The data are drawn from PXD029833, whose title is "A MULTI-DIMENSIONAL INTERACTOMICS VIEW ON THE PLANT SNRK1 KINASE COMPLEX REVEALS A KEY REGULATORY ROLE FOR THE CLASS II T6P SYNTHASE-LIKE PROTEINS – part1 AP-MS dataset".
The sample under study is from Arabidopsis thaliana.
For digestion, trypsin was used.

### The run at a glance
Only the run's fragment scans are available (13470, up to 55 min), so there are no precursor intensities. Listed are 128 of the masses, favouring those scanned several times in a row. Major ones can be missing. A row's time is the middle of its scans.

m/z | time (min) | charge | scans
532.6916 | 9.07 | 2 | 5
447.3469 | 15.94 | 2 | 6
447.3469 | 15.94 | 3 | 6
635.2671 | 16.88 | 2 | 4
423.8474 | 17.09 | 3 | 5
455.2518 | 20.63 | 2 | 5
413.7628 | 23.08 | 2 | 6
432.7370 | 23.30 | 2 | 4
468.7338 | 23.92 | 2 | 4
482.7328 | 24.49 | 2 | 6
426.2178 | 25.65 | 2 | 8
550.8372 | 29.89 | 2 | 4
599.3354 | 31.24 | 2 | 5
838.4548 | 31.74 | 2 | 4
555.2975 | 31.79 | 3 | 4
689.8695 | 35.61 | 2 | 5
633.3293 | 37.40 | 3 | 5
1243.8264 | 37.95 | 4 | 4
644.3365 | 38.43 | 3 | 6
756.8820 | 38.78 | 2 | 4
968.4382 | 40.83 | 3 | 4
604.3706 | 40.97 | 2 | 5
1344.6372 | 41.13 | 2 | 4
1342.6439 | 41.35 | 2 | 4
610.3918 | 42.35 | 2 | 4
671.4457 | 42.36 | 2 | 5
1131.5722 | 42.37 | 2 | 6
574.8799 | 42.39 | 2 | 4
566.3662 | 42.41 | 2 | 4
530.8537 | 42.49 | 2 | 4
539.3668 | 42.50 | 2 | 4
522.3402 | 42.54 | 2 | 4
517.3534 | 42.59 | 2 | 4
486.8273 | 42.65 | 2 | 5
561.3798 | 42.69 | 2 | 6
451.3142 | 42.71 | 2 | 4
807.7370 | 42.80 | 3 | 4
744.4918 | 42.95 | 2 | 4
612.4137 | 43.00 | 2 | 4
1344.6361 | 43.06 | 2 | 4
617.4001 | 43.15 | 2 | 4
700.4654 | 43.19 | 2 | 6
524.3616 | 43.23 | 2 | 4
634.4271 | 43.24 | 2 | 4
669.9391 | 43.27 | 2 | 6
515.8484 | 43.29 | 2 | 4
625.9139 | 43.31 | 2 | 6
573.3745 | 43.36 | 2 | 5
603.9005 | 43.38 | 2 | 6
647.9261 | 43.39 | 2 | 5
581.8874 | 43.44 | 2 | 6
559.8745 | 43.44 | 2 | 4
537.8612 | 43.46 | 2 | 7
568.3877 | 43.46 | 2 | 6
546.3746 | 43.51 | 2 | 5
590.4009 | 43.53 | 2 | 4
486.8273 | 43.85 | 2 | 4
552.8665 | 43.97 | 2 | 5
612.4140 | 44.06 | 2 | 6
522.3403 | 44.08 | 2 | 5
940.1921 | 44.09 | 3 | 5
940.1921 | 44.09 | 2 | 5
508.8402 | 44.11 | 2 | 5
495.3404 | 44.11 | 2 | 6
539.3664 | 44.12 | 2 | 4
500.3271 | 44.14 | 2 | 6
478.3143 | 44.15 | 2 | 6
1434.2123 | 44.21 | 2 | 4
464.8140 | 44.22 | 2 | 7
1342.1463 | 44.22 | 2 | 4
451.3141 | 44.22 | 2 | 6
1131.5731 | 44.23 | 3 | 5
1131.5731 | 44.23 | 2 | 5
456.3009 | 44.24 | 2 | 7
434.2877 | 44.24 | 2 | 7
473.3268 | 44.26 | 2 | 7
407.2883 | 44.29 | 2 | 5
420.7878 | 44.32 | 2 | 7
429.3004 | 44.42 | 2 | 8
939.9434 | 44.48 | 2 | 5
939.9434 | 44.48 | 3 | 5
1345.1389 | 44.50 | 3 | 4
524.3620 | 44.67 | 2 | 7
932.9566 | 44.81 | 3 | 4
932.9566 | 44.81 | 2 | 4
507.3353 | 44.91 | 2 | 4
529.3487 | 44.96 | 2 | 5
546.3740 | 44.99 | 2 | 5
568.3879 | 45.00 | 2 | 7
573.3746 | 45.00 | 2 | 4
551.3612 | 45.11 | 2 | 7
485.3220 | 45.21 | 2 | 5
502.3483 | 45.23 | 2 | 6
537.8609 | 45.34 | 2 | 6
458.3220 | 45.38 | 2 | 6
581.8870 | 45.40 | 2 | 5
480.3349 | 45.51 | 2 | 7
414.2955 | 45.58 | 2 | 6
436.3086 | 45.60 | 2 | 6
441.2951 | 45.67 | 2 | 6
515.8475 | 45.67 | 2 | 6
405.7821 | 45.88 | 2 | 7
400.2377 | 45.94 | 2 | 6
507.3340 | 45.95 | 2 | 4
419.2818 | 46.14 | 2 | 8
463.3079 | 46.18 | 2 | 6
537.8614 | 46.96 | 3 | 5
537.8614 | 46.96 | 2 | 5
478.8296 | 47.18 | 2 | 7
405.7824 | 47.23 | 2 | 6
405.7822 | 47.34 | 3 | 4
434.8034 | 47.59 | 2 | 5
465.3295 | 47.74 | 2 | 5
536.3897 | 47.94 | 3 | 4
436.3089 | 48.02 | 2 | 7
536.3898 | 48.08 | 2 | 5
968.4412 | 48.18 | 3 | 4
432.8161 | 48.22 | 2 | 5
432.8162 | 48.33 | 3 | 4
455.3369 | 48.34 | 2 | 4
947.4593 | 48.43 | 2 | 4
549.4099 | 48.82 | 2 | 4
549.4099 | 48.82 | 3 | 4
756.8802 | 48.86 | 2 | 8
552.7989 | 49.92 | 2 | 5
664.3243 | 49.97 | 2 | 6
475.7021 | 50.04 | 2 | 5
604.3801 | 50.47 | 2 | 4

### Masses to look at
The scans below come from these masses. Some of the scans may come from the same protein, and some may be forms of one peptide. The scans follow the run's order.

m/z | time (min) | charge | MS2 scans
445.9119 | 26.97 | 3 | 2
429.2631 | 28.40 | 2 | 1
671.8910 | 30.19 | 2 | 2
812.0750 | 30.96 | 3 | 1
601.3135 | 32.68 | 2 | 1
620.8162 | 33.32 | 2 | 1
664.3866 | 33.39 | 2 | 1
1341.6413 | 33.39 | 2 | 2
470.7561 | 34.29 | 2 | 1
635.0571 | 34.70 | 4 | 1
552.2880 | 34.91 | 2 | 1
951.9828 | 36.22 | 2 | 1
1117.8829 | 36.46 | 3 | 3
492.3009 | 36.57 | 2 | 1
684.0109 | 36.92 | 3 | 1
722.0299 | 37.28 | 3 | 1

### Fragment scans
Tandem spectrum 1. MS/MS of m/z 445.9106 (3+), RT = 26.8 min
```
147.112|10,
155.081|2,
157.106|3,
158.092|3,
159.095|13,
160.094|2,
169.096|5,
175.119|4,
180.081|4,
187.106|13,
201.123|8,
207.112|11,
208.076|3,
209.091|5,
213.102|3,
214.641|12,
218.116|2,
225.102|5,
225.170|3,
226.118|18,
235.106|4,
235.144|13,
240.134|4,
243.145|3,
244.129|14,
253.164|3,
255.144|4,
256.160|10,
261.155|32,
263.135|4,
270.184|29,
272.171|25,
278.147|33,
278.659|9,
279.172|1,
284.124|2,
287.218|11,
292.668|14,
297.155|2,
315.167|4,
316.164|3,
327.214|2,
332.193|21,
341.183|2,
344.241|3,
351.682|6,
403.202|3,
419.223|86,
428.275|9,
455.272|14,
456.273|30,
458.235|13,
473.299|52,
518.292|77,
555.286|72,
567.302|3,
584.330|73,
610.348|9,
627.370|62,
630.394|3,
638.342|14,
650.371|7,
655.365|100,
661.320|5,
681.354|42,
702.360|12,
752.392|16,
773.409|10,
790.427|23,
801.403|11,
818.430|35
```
Call: RLWQAYVSANK (99%)
Ions assigned: 147.11 y1+ | 261.16 y2+ | 332.19 y3+ | 419.22 y4+ | 518.29 y5+ | 681.35 y6+ | 341.18 y6++ | 752.39 y7+ | 456.27 b3+ | 584.33 b4+ | 292.67 b4++ | 655.37 b5+ | 818.43 b6+ | 243.15 y2-H2O+ | 244.13 y2-NH3+ | 315.17 y3-NH3+ | 253.16 b2-NH3+ | 567.30 b4-NH3+ | 638.34 b5-NH3+ | 801.40 b6-NH3+ | 428.28 a3+ | 627.37 a5+ | 169.10 internal VS-H2O | 187.11 internal VS | 207.11 internal AY-CO | 235.11 internal AY

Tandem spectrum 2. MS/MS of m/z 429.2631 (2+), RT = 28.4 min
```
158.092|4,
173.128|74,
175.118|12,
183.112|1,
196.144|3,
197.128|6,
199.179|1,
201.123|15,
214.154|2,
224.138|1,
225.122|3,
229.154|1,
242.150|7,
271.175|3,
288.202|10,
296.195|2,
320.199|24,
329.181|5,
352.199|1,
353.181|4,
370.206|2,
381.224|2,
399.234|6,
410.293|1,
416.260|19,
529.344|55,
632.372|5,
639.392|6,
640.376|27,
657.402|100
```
Call: SLQLQLR (99%)
Ions assigned: 175.12 y1+ | 288.20 y2+ | 416.26 y3+ | 529.34 y4+ | 657.40 y5+ | 201.12 b2+ | 329.18 b3+ | 158.09 y1-NH3+ | 271.18 y2-NH3+ | 399.23 y3-NH3+ | 640.38 y5-NH3+ | 183.11 b2-H2O+ | 173.13 a2+ | 214.15 internal LQ-CO | 242.15 internal LQ | 370.21 internal QLQ

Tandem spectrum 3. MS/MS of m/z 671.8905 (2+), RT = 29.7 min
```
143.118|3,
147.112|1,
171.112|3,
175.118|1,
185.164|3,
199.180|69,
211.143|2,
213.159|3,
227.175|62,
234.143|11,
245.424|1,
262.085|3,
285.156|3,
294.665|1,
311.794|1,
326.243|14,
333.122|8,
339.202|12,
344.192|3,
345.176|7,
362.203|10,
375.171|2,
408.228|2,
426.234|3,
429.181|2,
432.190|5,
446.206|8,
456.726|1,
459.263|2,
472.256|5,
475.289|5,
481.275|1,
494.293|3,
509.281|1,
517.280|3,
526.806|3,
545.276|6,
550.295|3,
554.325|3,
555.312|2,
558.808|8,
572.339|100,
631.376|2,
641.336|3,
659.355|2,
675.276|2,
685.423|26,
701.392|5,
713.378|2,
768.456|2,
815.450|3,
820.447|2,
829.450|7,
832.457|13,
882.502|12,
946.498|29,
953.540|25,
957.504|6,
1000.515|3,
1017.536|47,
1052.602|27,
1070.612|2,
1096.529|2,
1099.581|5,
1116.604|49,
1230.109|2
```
Call: IIVANM[+15.9949]LPLQSK (99%)
Ions assigned: 147.11 y1+ | 234.14 y2+ | 362.20 y3+ | 475.29 y4+ | 572.34 y5+ | 685.42 y6+ | 832.46 y7+ | 946.50 y8+ | 1017.54 y9+ | 1116.60 y10+ | 558.81 y10++ | 227.18 b2+ | 326.24 b3+ | 344.19 y3-H2O+ | 345.18 y3-NH3+ | 554.33 y5-H2O+ | 555.31 y5-NH3+ | 768.46 y7-CH4SO+ | 882.50 y8-CH4SO+ | 953.54 y9-CH4SO+ | 1000.52 y9-NH3+ | 1052.60 y10-CH4SO+ | 1099.58 y10-NH3+ | 526.81 y10-CH4SO++ | 550.30 y10-NH3++ | 494.29 b5-NH3+ | 641.34 b6-NH3+ | 199.18 a2+ | 143.12 internal VA-CO | 171.11 internal VA | 185.16 internal IV-CO | 211.14 internal LP | 213.16 internal IV | 262.09 internal NM[+15.9949] | 285.16 internal VAN | 333.12 internal ANM[+15.9949] | 339.20 internal PLQ | 375.17 internal NM[+15.9949]L | 426.23 internal PLQS | 432.19 internal VANM[+15.9949] | 446.21 internal ANM[+15.9949]L
Further peaks fit a co-eluting peptide: LHVHTVQQLQQELANVR (3+), giving 175.12 y1+ | 459.26 y4+ | 701.39 y6+ | 815.45 b7+ | 829.45 y7+ | 957.50 y8+

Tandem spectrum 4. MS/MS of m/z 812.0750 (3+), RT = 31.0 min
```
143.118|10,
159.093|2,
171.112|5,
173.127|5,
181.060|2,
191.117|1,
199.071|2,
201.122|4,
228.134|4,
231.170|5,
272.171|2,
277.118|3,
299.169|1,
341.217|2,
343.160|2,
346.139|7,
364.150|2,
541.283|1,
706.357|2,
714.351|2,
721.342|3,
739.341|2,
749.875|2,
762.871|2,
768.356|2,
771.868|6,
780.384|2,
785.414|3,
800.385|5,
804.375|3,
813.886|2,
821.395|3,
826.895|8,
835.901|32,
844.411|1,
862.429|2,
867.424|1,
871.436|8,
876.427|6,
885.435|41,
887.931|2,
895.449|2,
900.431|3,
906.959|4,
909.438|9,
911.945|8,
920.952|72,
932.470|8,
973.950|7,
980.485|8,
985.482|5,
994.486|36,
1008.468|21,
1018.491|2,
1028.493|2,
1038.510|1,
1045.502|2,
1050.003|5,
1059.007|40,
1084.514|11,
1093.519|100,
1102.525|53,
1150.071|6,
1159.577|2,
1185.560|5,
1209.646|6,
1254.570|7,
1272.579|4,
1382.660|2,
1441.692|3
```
Call: GLGDSSSSLKPTSSHTQVAFESIV (99%)
Ions assigned: 231.17 y2+ | 171.11 b2+ | 228.13 b3+ | 343.16 b4+ | 804.38 b9+ | 932.47 b10+ | 1441.69 b15+ | 721.34 b15++ | 771.87 b16++ | 835.90 b17++ | 885.44 b18++ | 920.95 b19++ | 994.49 b20++ | 1059.01 b21++ | 1102.53 b22++ | 762.87 b16-H2O++ | 826.90 b17-H2O++ | 876.43 b18-H2O++ | 911.95 b19-H2O++ | 985.48 b20-H2O++ | 1050.00 b21-H2O++ | 1093.52 b22-H2O++ | 1150.07 b23-H2O++ | 143.12 a2+ | 173.13 internal SL-CO | 201.12 internal SL | 277.12 internal FE | 299.17 internal QVA | 346.14 internal FES-H2O | 364.15 internal FES

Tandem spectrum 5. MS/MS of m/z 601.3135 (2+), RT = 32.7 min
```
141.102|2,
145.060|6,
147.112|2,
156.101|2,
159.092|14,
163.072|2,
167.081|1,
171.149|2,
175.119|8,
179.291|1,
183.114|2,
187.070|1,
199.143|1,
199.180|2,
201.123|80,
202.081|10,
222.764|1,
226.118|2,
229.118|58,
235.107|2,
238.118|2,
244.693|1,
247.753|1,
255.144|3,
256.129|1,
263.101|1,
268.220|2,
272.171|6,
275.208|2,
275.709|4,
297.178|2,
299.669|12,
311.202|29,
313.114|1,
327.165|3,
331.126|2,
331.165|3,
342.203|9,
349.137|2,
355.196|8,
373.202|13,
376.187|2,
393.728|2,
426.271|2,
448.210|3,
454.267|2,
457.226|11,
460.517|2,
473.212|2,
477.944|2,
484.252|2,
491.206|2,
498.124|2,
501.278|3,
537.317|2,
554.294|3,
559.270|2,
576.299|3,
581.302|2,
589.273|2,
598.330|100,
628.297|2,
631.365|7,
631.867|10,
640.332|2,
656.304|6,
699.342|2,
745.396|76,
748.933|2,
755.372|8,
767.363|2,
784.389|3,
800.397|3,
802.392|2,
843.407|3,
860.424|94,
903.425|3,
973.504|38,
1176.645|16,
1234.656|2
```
Call: DLLDFPQTPR (99%)
Ions assigned: 175.12 y1+ | 272.17 y2+ | 501.28 y4+ | 598.33 y5+ | 299.67 y5++ | 745.40 y6+ | 373.20 y6++ | 860.42 y7+ | 973.50 y8+ | 229.12 b2+ | 342.20 b3+ | 457.23 b4+ | 255.14 y2-NH3+ | 484.25 y4-NH3+ | 581.30 y5-NH3+ | 843.41 y7-NH3+ | 201.12 a2+ | 226.12 internal PQ | 235.11 internal DF-CO | 263.10 internal DF | 327.17 internal PQT | 376.19 internal LDF

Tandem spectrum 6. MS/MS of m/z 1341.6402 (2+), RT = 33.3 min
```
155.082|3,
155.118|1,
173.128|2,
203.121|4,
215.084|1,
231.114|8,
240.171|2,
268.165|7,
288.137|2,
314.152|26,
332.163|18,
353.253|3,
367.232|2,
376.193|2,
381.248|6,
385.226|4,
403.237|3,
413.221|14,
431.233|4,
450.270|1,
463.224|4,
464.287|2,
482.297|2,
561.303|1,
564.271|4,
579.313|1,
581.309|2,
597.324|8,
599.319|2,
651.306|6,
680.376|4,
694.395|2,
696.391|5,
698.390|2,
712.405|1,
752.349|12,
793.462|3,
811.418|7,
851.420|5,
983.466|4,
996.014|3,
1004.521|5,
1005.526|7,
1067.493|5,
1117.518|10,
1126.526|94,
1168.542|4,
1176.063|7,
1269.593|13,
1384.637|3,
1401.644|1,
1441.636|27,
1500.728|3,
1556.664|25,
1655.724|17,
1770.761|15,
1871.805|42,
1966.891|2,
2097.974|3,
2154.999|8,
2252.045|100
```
Call: VMTVPGIITDVDGDTTSEVTSTSGGSR (99%)
Ions assigned: 376.19 y4+ | 463.22 y5+ | 564.27 y6+ | 651.31 y7+ | 752.35 y8+ | 851.42 y9+ | 1067.49 y11+ | 1168.54 y12+ | 1269.59 y13+ | 1441.64 y15+ | 1556.66 y16+ | 1655.72 y17+ | 1770.76 y18+ | 1871.81 y19+ | 2097.97 y21+ | 2155.00 y22+ | 2252.05 y23+ | 1126.53 y23++ | 1176.06 y24++ | 231.11 b2+ | 332.16 b3+ | 431.23 b4+ | 698.39 b7+ | 1966.89 y20-H2O+ | 1117.52 y23-H2O++ | 314.15 b3-H2O+ | 413.22 b4-H2O+ | 680.38 b7-H2O+ | 793.46 b8-H2O+ | 203.12 a2+ | 403.24 a4+ | 155.08 internal PG | 268.17 internal PGI | 367.23 internal VPGI | 381.25 internal PGII | 482.30 internal PGIIT | 597.32 internal PGIITD

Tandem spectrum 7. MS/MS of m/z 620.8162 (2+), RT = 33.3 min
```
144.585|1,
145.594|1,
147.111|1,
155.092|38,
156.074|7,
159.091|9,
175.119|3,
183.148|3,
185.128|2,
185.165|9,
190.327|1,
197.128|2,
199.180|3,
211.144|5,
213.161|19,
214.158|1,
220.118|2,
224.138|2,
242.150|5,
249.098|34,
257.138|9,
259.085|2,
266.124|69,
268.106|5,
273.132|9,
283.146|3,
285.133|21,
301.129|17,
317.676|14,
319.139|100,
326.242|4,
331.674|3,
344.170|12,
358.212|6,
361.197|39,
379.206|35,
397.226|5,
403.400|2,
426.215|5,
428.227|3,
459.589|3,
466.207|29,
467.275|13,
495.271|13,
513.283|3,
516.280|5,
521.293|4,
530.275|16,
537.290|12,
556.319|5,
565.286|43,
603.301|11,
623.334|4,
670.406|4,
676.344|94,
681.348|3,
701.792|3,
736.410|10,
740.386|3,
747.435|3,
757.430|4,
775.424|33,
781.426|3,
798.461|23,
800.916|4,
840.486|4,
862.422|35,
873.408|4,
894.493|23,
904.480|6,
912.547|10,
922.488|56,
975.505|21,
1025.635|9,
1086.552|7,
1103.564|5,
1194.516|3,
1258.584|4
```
Call: HQLWPLFHY (99%)
Ions assigned: 319.14 y2+ | 466.21 y3+ | 676.34 y5+ | 862.42 y6+ | 975.51 y7+ | 1103.56 y8+ | 266.12 b2+ | 379.21 b3+ | 565.29 b4+ | 283.15 b4++ | 331.67 b5++ | 775.42 b6+ | 922.49 b7+ | 530.28 b8++ | 301.13 y2-H2O+ | 249.10 b2-NH3+ | 361.20 b3-H2O+ | 904.48 b7-H2O+ | 537.29 a4+ | 894.49 a7+ | 183.15 internal PL-CO | 211.14 internal PL | 242.15 internal QL | 257.14 internal FH-CO | 285.13 internal FH | 358.21 internal PLF | 428.23 internal QLW | 495.27 internal PLFH | 159.09 imm W

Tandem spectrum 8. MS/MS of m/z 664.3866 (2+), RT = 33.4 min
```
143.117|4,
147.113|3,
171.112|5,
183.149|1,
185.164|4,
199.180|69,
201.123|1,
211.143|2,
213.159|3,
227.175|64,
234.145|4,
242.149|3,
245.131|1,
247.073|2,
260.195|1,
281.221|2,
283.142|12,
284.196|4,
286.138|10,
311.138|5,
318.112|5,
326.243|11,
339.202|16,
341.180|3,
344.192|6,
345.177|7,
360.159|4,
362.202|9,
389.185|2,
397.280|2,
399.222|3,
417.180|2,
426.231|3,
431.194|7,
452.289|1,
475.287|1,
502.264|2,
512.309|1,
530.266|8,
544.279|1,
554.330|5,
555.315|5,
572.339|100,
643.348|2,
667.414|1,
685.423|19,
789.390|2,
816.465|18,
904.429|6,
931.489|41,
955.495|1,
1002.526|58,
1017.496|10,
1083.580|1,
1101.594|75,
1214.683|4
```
Against scan 3, the neutral mass is about 15.01 Da lighter. Recurring here: that scan's b2+, b3+, y1+, y2+, y3+, y4+, y5+ and y6+. Moved by the same mass: that scan's y8+ to 931.49, y9+ to 1002.53, y10+ to 1101.59.
Call: IIVAN[+0.9840]MLPLQSK (99%)
Ions assigned: 147.11 y1+ | 234.15 y2+ | 362.20 y3+ | 475.29 y4+ | 572.34 y5+ | 685.42 y6+ | 816.47 y7+ | 931.49 y8+ | 1002.53 y9+ | 1101.59 y10+ | 1214.68 y11+ | 227.18 b2+ | 326.24 b3+ | 397.28 b4+ | 512.31 b5+ | 643.35 b6+ | 344.19 y3-H2O+ | 345.18 y3-NH3+ | 554.33 y5-H2O+ | 555.32 y5-NH3+ | 667.41 y6-H2O+ | 1083.58 y10-H2O+ | 199.18 a2+ | 143.12 internal VA-CO | 171.11 internal VA | 183.15 internal LP-CO | 185.16 internal IV-CO | 211.14 internal LP | 213.16 internal IV | 242.15 internal LQ | 245.13 internal ML | 247.07 internal N[+0.9840]M | 284.20 internal IVA | 286.14 internal VAN[+0.9840] | 318.11 internal AN[+0.9840]M | 339.20 internal PLQ | 360.16 internal N[+0.9840]ML | 399.22 internal IVAN[+0.9840] | 417.18 internal VAN[+0.9840]M | 426.23 internal PLQS | 431.19 internal AN[+0.9840]ML | 452.29 internal LPLQ

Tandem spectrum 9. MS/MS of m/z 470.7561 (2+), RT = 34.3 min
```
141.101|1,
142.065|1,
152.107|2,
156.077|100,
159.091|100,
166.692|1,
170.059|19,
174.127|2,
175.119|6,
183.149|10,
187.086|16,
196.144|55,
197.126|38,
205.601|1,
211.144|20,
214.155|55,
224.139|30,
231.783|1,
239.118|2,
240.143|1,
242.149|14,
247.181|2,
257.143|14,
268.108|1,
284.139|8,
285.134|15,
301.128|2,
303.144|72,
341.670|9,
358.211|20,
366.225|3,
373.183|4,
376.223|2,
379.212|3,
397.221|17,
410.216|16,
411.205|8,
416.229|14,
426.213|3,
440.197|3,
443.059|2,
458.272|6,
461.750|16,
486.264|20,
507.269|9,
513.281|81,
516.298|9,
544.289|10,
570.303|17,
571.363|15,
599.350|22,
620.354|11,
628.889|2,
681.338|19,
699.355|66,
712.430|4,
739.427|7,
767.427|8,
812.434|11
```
Call: QIWPLFH (50%) / QLWPLFH (50%)
The I/L forms fit the peaks equally well.
Ions assigned (first sequence): 156.08 y1+ | 303.14 y2+ | 416.23 y3+ | 513.28 y4+ | 257.14 y4++ | 699.36 y5+ | 242.15 b2+ | 285.13 y2-H2O+ | 224.14 b2-H2O+ | 410.22 b3-H2O+ | 411.21 b3-NH3+ | 507.27 b4-H2O+ | 620.35 b5-H2O+ | 767.43 b6-H2O+ | 214.16 a2+ | 461.75 prec-H2O++ | 183.15 internal PL-CO | 211.14 internal PL | 284.14 internal WP | 358.21 internal PLF | 397.22 internal IWP | 544.29 internal WPLF | 159.09 imm W

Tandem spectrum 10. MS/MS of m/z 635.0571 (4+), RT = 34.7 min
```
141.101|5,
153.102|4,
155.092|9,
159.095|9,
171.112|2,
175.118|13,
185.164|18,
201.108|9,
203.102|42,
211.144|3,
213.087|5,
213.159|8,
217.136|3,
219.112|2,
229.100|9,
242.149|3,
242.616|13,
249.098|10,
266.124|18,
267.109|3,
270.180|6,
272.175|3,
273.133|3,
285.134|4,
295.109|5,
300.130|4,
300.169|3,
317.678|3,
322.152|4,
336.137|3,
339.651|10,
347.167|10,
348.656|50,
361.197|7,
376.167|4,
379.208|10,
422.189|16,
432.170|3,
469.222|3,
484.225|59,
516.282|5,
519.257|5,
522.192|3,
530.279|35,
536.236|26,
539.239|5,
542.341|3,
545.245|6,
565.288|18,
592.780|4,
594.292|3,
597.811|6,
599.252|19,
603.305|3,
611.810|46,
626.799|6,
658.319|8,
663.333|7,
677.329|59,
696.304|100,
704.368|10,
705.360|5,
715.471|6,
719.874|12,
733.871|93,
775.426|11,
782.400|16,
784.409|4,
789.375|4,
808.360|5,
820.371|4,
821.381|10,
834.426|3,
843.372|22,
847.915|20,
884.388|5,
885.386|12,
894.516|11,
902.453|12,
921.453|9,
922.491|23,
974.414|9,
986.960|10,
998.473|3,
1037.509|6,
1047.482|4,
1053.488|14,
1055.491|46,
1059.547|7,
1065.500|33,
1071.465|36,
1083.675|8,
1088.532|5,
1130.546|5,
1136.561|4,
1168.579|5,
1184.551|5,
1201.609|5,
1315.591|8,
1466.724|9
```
Relative to scan 7, the neutral mass is about 1296.58 Da heavier. Recurring here: scan 7's b2+, b3+, b4+, b6+, b7+ and b8++.
Call: HQLWPLFHYMLPMFPDHGDR (99%)
Ions assigned: 175.12 y1+ | 347.17 y3+ | 484.23 y4+ | 242.62 y4++ | 599.25 y5+ | 300.13 y5++ | 696.30 y6+ | 348.66 y6++ | 843.37 y7+ | 422.19 y7++ | 974.41 y8+ | 1071.47 y9+ | 536.24 y9++ | 1184.55 y10+ | 592.78 y10++ | 1315.59 y11+ | 808.36 y13++ | 539.24 y13+++ | 986.96 y16++ | 266.12 b2+ | 379.21 b3+ | 565.29 b4+ | 775.43 b6+ | 922.49 b7+ | 1059.55 b8+ | 530.28 b8++ | 611.81 b9++ | 677.33 b10++ | 1466.72 b11+ | 733.87 b11++ | 782.40 b12++ | 847.92 b13++ | 921.45 b14++ | 339.65 y6-H2O++ | 249.10 b2-NH3+ | 361.20 b3-H2O+ | 211.14 internal PL | 213.09 internal PD | 229.10 internal PM | 242.15 internal QL | 272.18 internal LW-CO | 285.13 internal FH | 295.11 internal YM | 300.17 internal LW | 376.17 internal PMF | 432.17 internal HYM | 522.19 internal PDHGD | 789.38 internal PLFHYM

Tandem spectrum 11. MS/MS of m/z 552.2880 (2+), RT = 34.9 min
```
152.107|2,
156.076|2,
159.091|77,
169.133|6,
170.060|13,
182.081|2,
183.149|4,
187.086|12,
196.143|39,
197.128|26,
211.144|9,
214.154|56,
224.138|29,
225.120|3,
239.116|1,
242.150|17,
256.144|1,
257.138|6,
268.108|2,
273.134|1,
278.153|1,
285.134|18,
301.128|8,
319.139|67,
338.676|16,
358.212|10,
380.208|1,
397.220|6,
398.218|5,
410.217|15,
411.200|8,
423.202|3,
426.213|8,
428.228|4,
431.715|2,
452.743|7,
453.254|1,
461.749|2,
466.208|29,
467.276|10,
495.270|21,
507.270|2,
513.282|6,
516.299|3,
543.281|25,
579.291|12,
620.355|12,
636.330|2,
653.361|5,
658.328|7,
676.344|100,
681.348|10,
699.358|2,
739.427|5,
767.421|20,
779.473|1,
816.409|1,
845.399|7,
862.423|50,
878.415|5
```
Call: QIWPLFHY (50%) / QLWPLFHY (50%)
The I/L forms fit the peaks equally well.
Ions assigned (first sequence): 182.08 y1+ | 319.14 y2+ | 466.21 y3+ | 579.29 y4+ | 676.34 y5+ | 338.68 y5++ | 862.42 y6+ | 431.72 y6++ | 242.15 b2+ | 428.23 b3+ | 461.75 b7++ | 301.13 y2-H2O+ | 224.14 b2-H2O+ | 225.12 b2-NH3+ | 410.22 b3-H2O+ | 411.20 b3-NH3+ | 507.27 b4-H2O+ | 620.36 b5-H2O+ | 767.42 b6-H2O+ | 452.74 b7-H2O++ | 214.15 a2+ | 543.28 prec-H2O++ | 183.15 internal PL-CO | 211.14 internal PL | 257.14 internal FH-CO | 285.13 internal FH | 358.21 internal PLF | 397.22 internal IWP | 398.22 internal LFH | 495.27 internal PLFH | 159.09 imm W

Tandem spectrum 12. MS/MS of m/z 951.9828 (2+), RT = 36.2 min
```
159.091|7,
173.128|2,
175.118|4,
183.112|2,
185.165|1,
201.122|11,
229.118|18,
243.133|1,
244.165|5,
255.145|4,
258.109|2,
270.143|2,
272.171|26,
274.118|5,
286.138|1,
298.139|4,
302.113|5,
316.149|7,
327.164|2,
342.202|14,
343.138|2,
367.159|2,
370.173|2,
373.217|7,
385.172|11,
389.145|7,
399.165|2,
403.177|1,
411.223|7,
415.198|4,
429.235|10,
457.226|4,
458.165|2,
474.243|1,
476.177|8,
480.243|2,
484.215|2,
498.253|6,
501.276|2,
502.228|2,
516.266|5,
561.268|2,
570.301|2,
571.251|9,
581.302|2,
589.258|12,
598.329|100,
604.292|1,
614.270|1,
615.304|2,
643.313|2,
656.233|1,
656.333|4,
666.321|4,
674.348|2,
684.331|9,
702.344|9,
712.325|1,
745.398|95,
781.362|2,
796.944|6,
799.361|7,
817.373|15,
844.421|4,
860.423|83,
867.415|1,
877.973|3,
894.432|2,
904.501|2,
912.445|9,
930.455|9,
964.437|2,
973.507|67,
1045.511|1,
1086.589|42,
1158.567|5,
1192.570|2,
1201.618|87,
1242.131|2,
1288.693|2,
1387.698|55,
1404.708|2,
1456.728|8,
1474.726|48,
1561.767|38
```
Compared with scan 5, the neutral mass is about 701.34 Da heavier. The peaks in common include scan 5's y1+, y2+, y4+, y5+, y6+, y7+ and y8+. Shifted by that mass: scan 5's b2+ to 930.46 (b8+ here), b4+ to 1158.57 (b10+ here).
Call: LDLSSWDLLDFPQTPR (99%)
Ions assigned: 175.12 y1+ | 272.17 y2+ | 373.22 y3+ | 501.28 y4+ | 598.33 y5+ | 745.40 y6+ | 860.42 y7+ | 973.51 y8+ | 1086.59 y9+ | 1201.62 y10+ | 1387.70 y11+ | 1474.73 y12+ | 1561.77 y13+ | 229.12 b2+ | 342.20 b3+ | 429.24 b4+ | 516.27 b5+ | 702.34 b6+ | 817.37 b7+ | 930.46 b8+ | 1158.57 b10+ | 255.15 y2-NH3+ | 581.30 y5-NH3+ | 1456.73 y12-H2O+ | 411.22 b4-H2O+ | 498.25 b5-H2O+ | 684.33 b6-H2O+ | 799.36 b7-H2O+ | 912.45 b8-H2O+ | 201.12 a2+ | 674.35 a6+ | 274.12 internal SW | 298.14 internal DLS-H2O | 302.11 internal WD | 316.15 internal DLS | 327.16 internal PQT | 389.15 internal SWD | 415.20 internal WDL | 457.23 internal DLLD | 476.18 internal SSWD | 502.23 internal SWDL | 159.09 imm W

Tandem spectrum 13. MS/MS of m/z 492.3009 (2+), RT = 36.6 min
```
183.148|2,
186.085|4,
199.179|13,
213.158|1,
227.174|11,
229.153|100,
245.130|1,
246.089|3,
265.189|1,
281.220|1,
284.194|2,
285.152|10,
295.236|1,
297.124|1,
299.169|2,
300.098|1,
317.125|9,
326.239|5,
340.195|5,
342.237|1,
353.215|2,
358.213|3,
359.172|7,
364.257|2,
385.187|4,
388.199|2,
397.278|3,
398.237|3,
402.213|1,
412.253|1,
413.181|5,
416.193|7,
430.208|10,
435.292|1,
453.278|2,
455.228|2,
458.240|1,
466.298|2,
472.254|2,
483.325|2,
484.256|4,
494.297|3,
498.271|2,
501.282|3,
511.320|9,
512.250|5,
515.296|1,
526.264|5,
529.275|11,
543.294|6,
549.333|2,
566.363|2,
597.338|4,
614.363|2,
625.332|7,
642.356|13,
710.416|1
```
Relative to scan 8, the neutral mass is about 344.17 Da lighter. The peaks in common include that scan's b2+, b3+ and b4+.
Call: IIVANMLPL (99%)
Ions assigned: 229.15 y2+ | 342.24 y3+ | 227.17 b2+ | 326.24 b3+ | 397.28 b4+ | 511.32 b5+ | 642.36 b6+ | 494.30 b5-NH3+ | 625.33 b6-NH3+ | 199.18 a2+ | 483.33 a5+ | 614.36 a6+ | 186.09 internal AN | 213.16 internal IV | 245.13 internal ML | 246.09 internal NM | 284.19 internal IVA | 285.15 internal VAN | 317.13 internal ANM | 359.17 internal NML | 398.24 internal IVAN | 416.19 internal VANM | 430.21 internal ANML

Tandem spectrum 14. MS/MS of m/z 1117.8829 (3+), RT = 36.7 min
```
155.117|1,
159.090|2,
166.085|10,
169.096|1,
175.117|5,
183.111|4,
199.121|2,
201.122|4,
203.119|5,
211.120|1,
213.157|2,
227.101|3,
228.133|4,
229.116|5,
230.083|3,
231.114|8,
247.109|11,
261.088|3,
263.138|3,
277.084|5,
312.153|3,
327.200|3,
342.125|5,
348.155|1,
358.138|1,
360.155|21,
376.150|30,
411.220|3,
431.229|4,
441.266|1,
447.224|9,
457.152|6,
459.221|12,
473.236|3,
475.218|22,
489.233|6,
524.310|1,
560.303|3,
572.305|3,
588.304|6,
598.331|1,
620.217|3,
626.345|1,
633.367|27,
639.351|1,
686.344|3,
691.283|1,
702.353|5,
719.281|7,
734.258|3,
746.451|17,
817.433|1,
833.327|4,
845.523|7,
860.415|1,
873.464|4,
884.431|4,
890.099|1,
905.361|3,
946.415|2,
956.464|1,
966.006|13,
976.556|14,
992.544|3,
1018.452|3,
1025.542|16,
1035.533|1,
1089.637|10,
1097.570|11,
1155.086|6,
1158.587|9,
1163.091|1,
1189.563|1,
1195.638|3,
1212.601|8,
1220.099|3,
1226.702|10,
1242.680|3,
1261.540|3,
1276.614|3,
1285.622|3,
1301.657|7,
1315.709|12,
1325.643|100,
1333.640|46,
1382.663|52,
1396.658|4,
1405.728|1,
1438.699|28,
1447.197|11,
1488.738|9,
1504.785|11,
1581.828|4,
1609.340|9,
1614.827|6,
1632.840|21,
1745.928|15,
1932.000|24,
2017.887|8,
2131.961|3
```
Call: VM[+15.9949]EVINPEDDYVWIQDYHLMVLPTFLR (99%)
Ions assigned: 175.12 y1+ | 633.37 y5+ | 746.45 y6+ | 845.52 y7+ | 976.56 y8+ | 1089.64 y9+ | 1226.70 y10+ | 1504.79 y12+ | 1632.84 y13+ | 1745.93 y14+ | 873.46 y14++ | 1932.00 y15+ | 1097.57 y17++ | 1155.09 y18++ | 1212.60 y19++ | 1325.64 y21++ | 1382.66 y22++ | 1488.74 y24++ | 247.11 b2+ | 376.15 b3+ | 475.22 b4+ | 588.30 b5+ | 1614.83 y13-H2O+ | 183.11 b2-CH4SO+ | 312.15 b3-CH4SO+ | 358.14 b3-H2O+ | 411.22 b4-CH4SO+ | 348.16 a3+ | 447.22 a4+ | 560.30 a5+ | 201.12 internal EV-CO | 203.12 internal MV-CO | 213.16 internal VI | 227.10 internal PE | 228.13 internal IN | 229.12 internal EV | 231.11 internal MV | 263.14 internal YV | 277.08 internal M[+15.9949]E | 327.20 internal VIN | 342.13 internal PED | 457.15 internal PEDD | 489.23 internal M[+15.9949]EVI | 620.22 internal PEDDY | 719.28 internal PEDDYV | 159.09 imm W

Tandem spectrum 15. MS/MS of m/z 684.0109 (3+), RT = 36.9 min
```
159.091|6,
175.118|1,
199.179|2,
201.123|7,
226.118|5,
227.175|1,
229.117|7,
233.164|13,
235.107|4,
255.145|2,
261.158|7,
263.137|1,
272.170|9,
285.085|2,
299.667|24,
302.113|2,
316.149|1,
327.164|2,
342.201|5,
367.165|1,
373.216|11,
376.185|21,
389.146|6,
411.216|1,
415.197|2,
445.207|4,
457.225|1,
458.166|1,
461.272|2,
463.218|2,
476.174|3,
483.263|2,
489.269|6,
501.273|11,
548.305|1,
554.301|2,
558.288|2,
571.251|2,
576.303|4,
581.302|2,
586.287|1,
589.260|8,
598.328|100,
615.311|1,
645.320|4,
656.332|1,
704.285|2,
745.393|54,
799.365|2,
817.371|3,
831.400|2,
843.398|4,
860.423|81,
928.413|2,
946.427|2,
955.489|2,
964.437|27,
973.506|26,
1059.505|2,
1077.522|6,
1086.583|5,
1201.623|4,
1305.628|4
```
Relative to scan 12, the neutral mass is about 147.06 Da heavier. The peaks in common include that scan's y3+, y4+, y5+, y6+, y7+, y8+, y9+ and y10+. Shifted by that mass: scan 12's b2+ to 376.19 (b3+ here), b3+ to 489.27 (b4+ here), b4+ to 576.30 (b5+ here), b7+ to 964.44 (b8+ here), b8+ to 1077.52 (b9+ here).
Call: FLDLSSWDLLDFPQTPR (99%)
Ions assigned: 175.12 y1+ | 272.17 y2+ | 373.22 y3+ | 501.27 y4+ | 598.33 y5+ | 299.67 y5++ | 745.39 y6+ | 860.42 y7+ | 973.51 y8+ | 1086.58 y9+ | 1201.62 y10+ | 261.16 b2+ | 376.19 b3+ | 489.27 b4+ | 576.30 b5+ | 964.44 b8+ | 1077.52 b9+ | 1305.63 b11+ | 255.15 y2-NH3+ | 483.26 y4-H2O+ | 581.30 y5-NH3+ | 843.40 y7-NH3+ | 955.49 y8-H2O+ | 558.29 b5-H2O+ | 645.32 b6-H2O+ | 831.40 b7-H2O+ | 946.43 b8-H2O+ | 1059.51 b9-H2O+ | 233.16 a2+ | 461.27 a4+ | 548.31 a5+ | 199.18 internal LL-CO | 201.12 internal LS | 226.12 internal PQ | 227.18 internal LL | 229.12 internal LD | 302.11 internal WD | 316.15 internal DLS | 327.16 internal PQT | 342.20 internal LDL | 389.15 internal SWD | 415.20 internal WDL | 457.23 internal DLLD | 476.17 internal SSWD | 159.09 imm W

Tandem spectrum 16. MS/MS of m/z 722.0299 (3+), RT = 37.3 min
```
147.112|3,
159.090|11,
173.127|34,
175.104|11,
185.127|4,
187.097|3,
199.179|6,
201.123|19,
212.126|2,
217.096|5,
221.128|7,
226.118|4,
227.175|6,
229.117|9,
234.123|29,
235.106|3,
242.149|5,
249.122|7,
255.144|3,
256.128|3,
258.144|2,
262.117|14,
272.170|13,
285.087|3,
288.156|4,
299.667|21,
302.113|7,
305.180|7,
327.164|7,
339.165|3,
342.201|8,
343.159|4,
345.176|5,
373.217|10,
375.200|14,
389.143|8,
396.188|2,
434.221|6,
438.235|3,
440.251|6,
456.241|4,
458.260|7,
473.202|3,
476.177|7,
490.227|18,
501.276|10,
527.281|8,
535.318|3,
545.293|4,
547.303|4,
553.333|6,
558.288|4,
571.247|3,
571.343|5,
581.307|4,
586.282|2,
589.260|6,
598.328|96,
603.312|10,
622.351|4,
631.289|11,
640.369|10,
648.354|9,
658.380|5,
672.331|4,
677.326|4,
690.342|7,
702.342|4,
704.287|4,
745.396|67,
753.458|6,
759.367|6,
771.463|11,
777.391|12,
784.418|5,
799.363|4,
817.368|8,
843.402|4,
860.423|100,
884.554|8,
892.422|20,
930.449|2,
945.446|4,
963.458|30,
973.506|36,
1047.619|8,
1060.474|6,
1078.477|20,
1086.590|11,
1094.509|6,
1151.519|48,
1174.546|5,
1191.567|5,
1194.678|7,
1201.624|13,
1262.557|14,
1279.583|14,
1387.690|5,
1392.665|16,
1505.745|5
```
Against scan 15, the neutral mass is about 114.06 Da heavier. Recurring here: scan 15's y4+, y5+, y5++, y6+, y7+, y8+, y9+ and y10+. Moved by the same mass: that scan's b4+ to 603.31 (b5+ here), b8+ to 1078.48 (b9+ here), b9+ to 1191.57 (b10+ here).
Call: NFLDLSSWDLLDFPQTPR (99%)
Ions assigned: 272.17 y2+ | 373.22 y3+ | 501.28 y4+ | 598.33 y5+ | 299.67 y5++ | 745.40 y6+ | 860.42 y7+ | 973.51 y8+ | 1086.59 y9+ | 1201.62 y10+ | 1387.69 y11+ | 262.12 b2+ | 375.20 b3+ | 490.23 b4+ | 603.31 b5+ | 690.34 b6+ | 963.46 b8+ | 1078.48 b9+ | 1191.57 b10+ | 255.14 y2-NH3+ | 581.31 y5-NH3+ | 843.40 y7-NH3+ | 473.20 b4-NH3+ | 586.28 b5-NH3+ | 672.33 b6-H2O+ | 759.37 b7-H2O+ | 945.45 b8-H2O+ | 1060.47 b9-H2O+ | 1174.55 b10-NH3+ | 234.12 a2+ | 173.13 internal LS-CO | 199.18 internal LL-CO | 201.12 internal LS | 226.12 internal PQ | 227.18 internal LL | 229.12 internal LD | 288.16 internal LSS | 302.11 internal WD | 327.16 internal PQT | 342.20 internal LDL | 389.14 internal SWD | 476.18 internal SSWD | 159.09 imm W

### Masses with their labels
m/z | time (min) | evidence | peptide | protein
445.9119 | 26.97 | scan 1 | RLWQAYVSANK | TPS8 (or a close relative)
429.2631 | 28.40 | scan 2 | SLQLQLR | TPS8
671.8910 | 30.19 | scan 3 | IIVANM[+15.9949]LPLQSK | TPS8
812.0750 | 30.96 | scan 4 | GLGDSSSSLKPTSSHTQVAFESIV | a variant or close relative of TPS8
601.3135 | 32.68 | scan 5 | DLLDFPQTPR | TPS8
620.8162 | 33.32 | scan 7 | HQLWPLFHY | TPS8
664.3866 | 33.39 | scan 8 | IIVAN[+0.9840]MLPLQSK | TPS8
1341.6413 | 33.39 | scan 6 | VMTVPGIITDVDGDTTSEVTSTSGGSR | TPS8
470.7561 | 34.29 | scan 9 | QIWPLFH (I or L uncertain) | TPS8 (or a close relative)
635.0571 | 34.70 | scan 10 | HQLWPLFHYMLPMFPDHGDR | TPS8
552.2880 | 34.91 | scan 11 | QIWPLFHY (I or L uncertain) | TPS8 (or a close relative)
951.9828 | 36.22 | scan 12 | LDLSSWDLLDFPQTPR | TPS8
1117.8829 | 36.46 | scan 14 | VM[+15.9949]EVINPEDDYVWIQDYHLMVLPTFLR | TPS8
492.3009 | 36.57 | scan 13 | IIVANMLPL | TPS8 (or a close relative)
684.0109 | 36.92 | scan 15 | FLDLSSWDLLDFPQTPR | TPS8
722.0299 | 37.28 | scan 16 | NFLDLSSWDLLDFPQTPR | TPS8

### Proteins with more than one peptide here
- Scans 1, 2, 3, 4, 5, 6, 7, 8, 9, 10, 11, 12, 13, 14, 15 and 16: 15 peptides of Probable alpha,alpha-trehalose-phosphate synthase [UDP-forming] 8 (TPS8, Q0WUI9) or of its close relatives.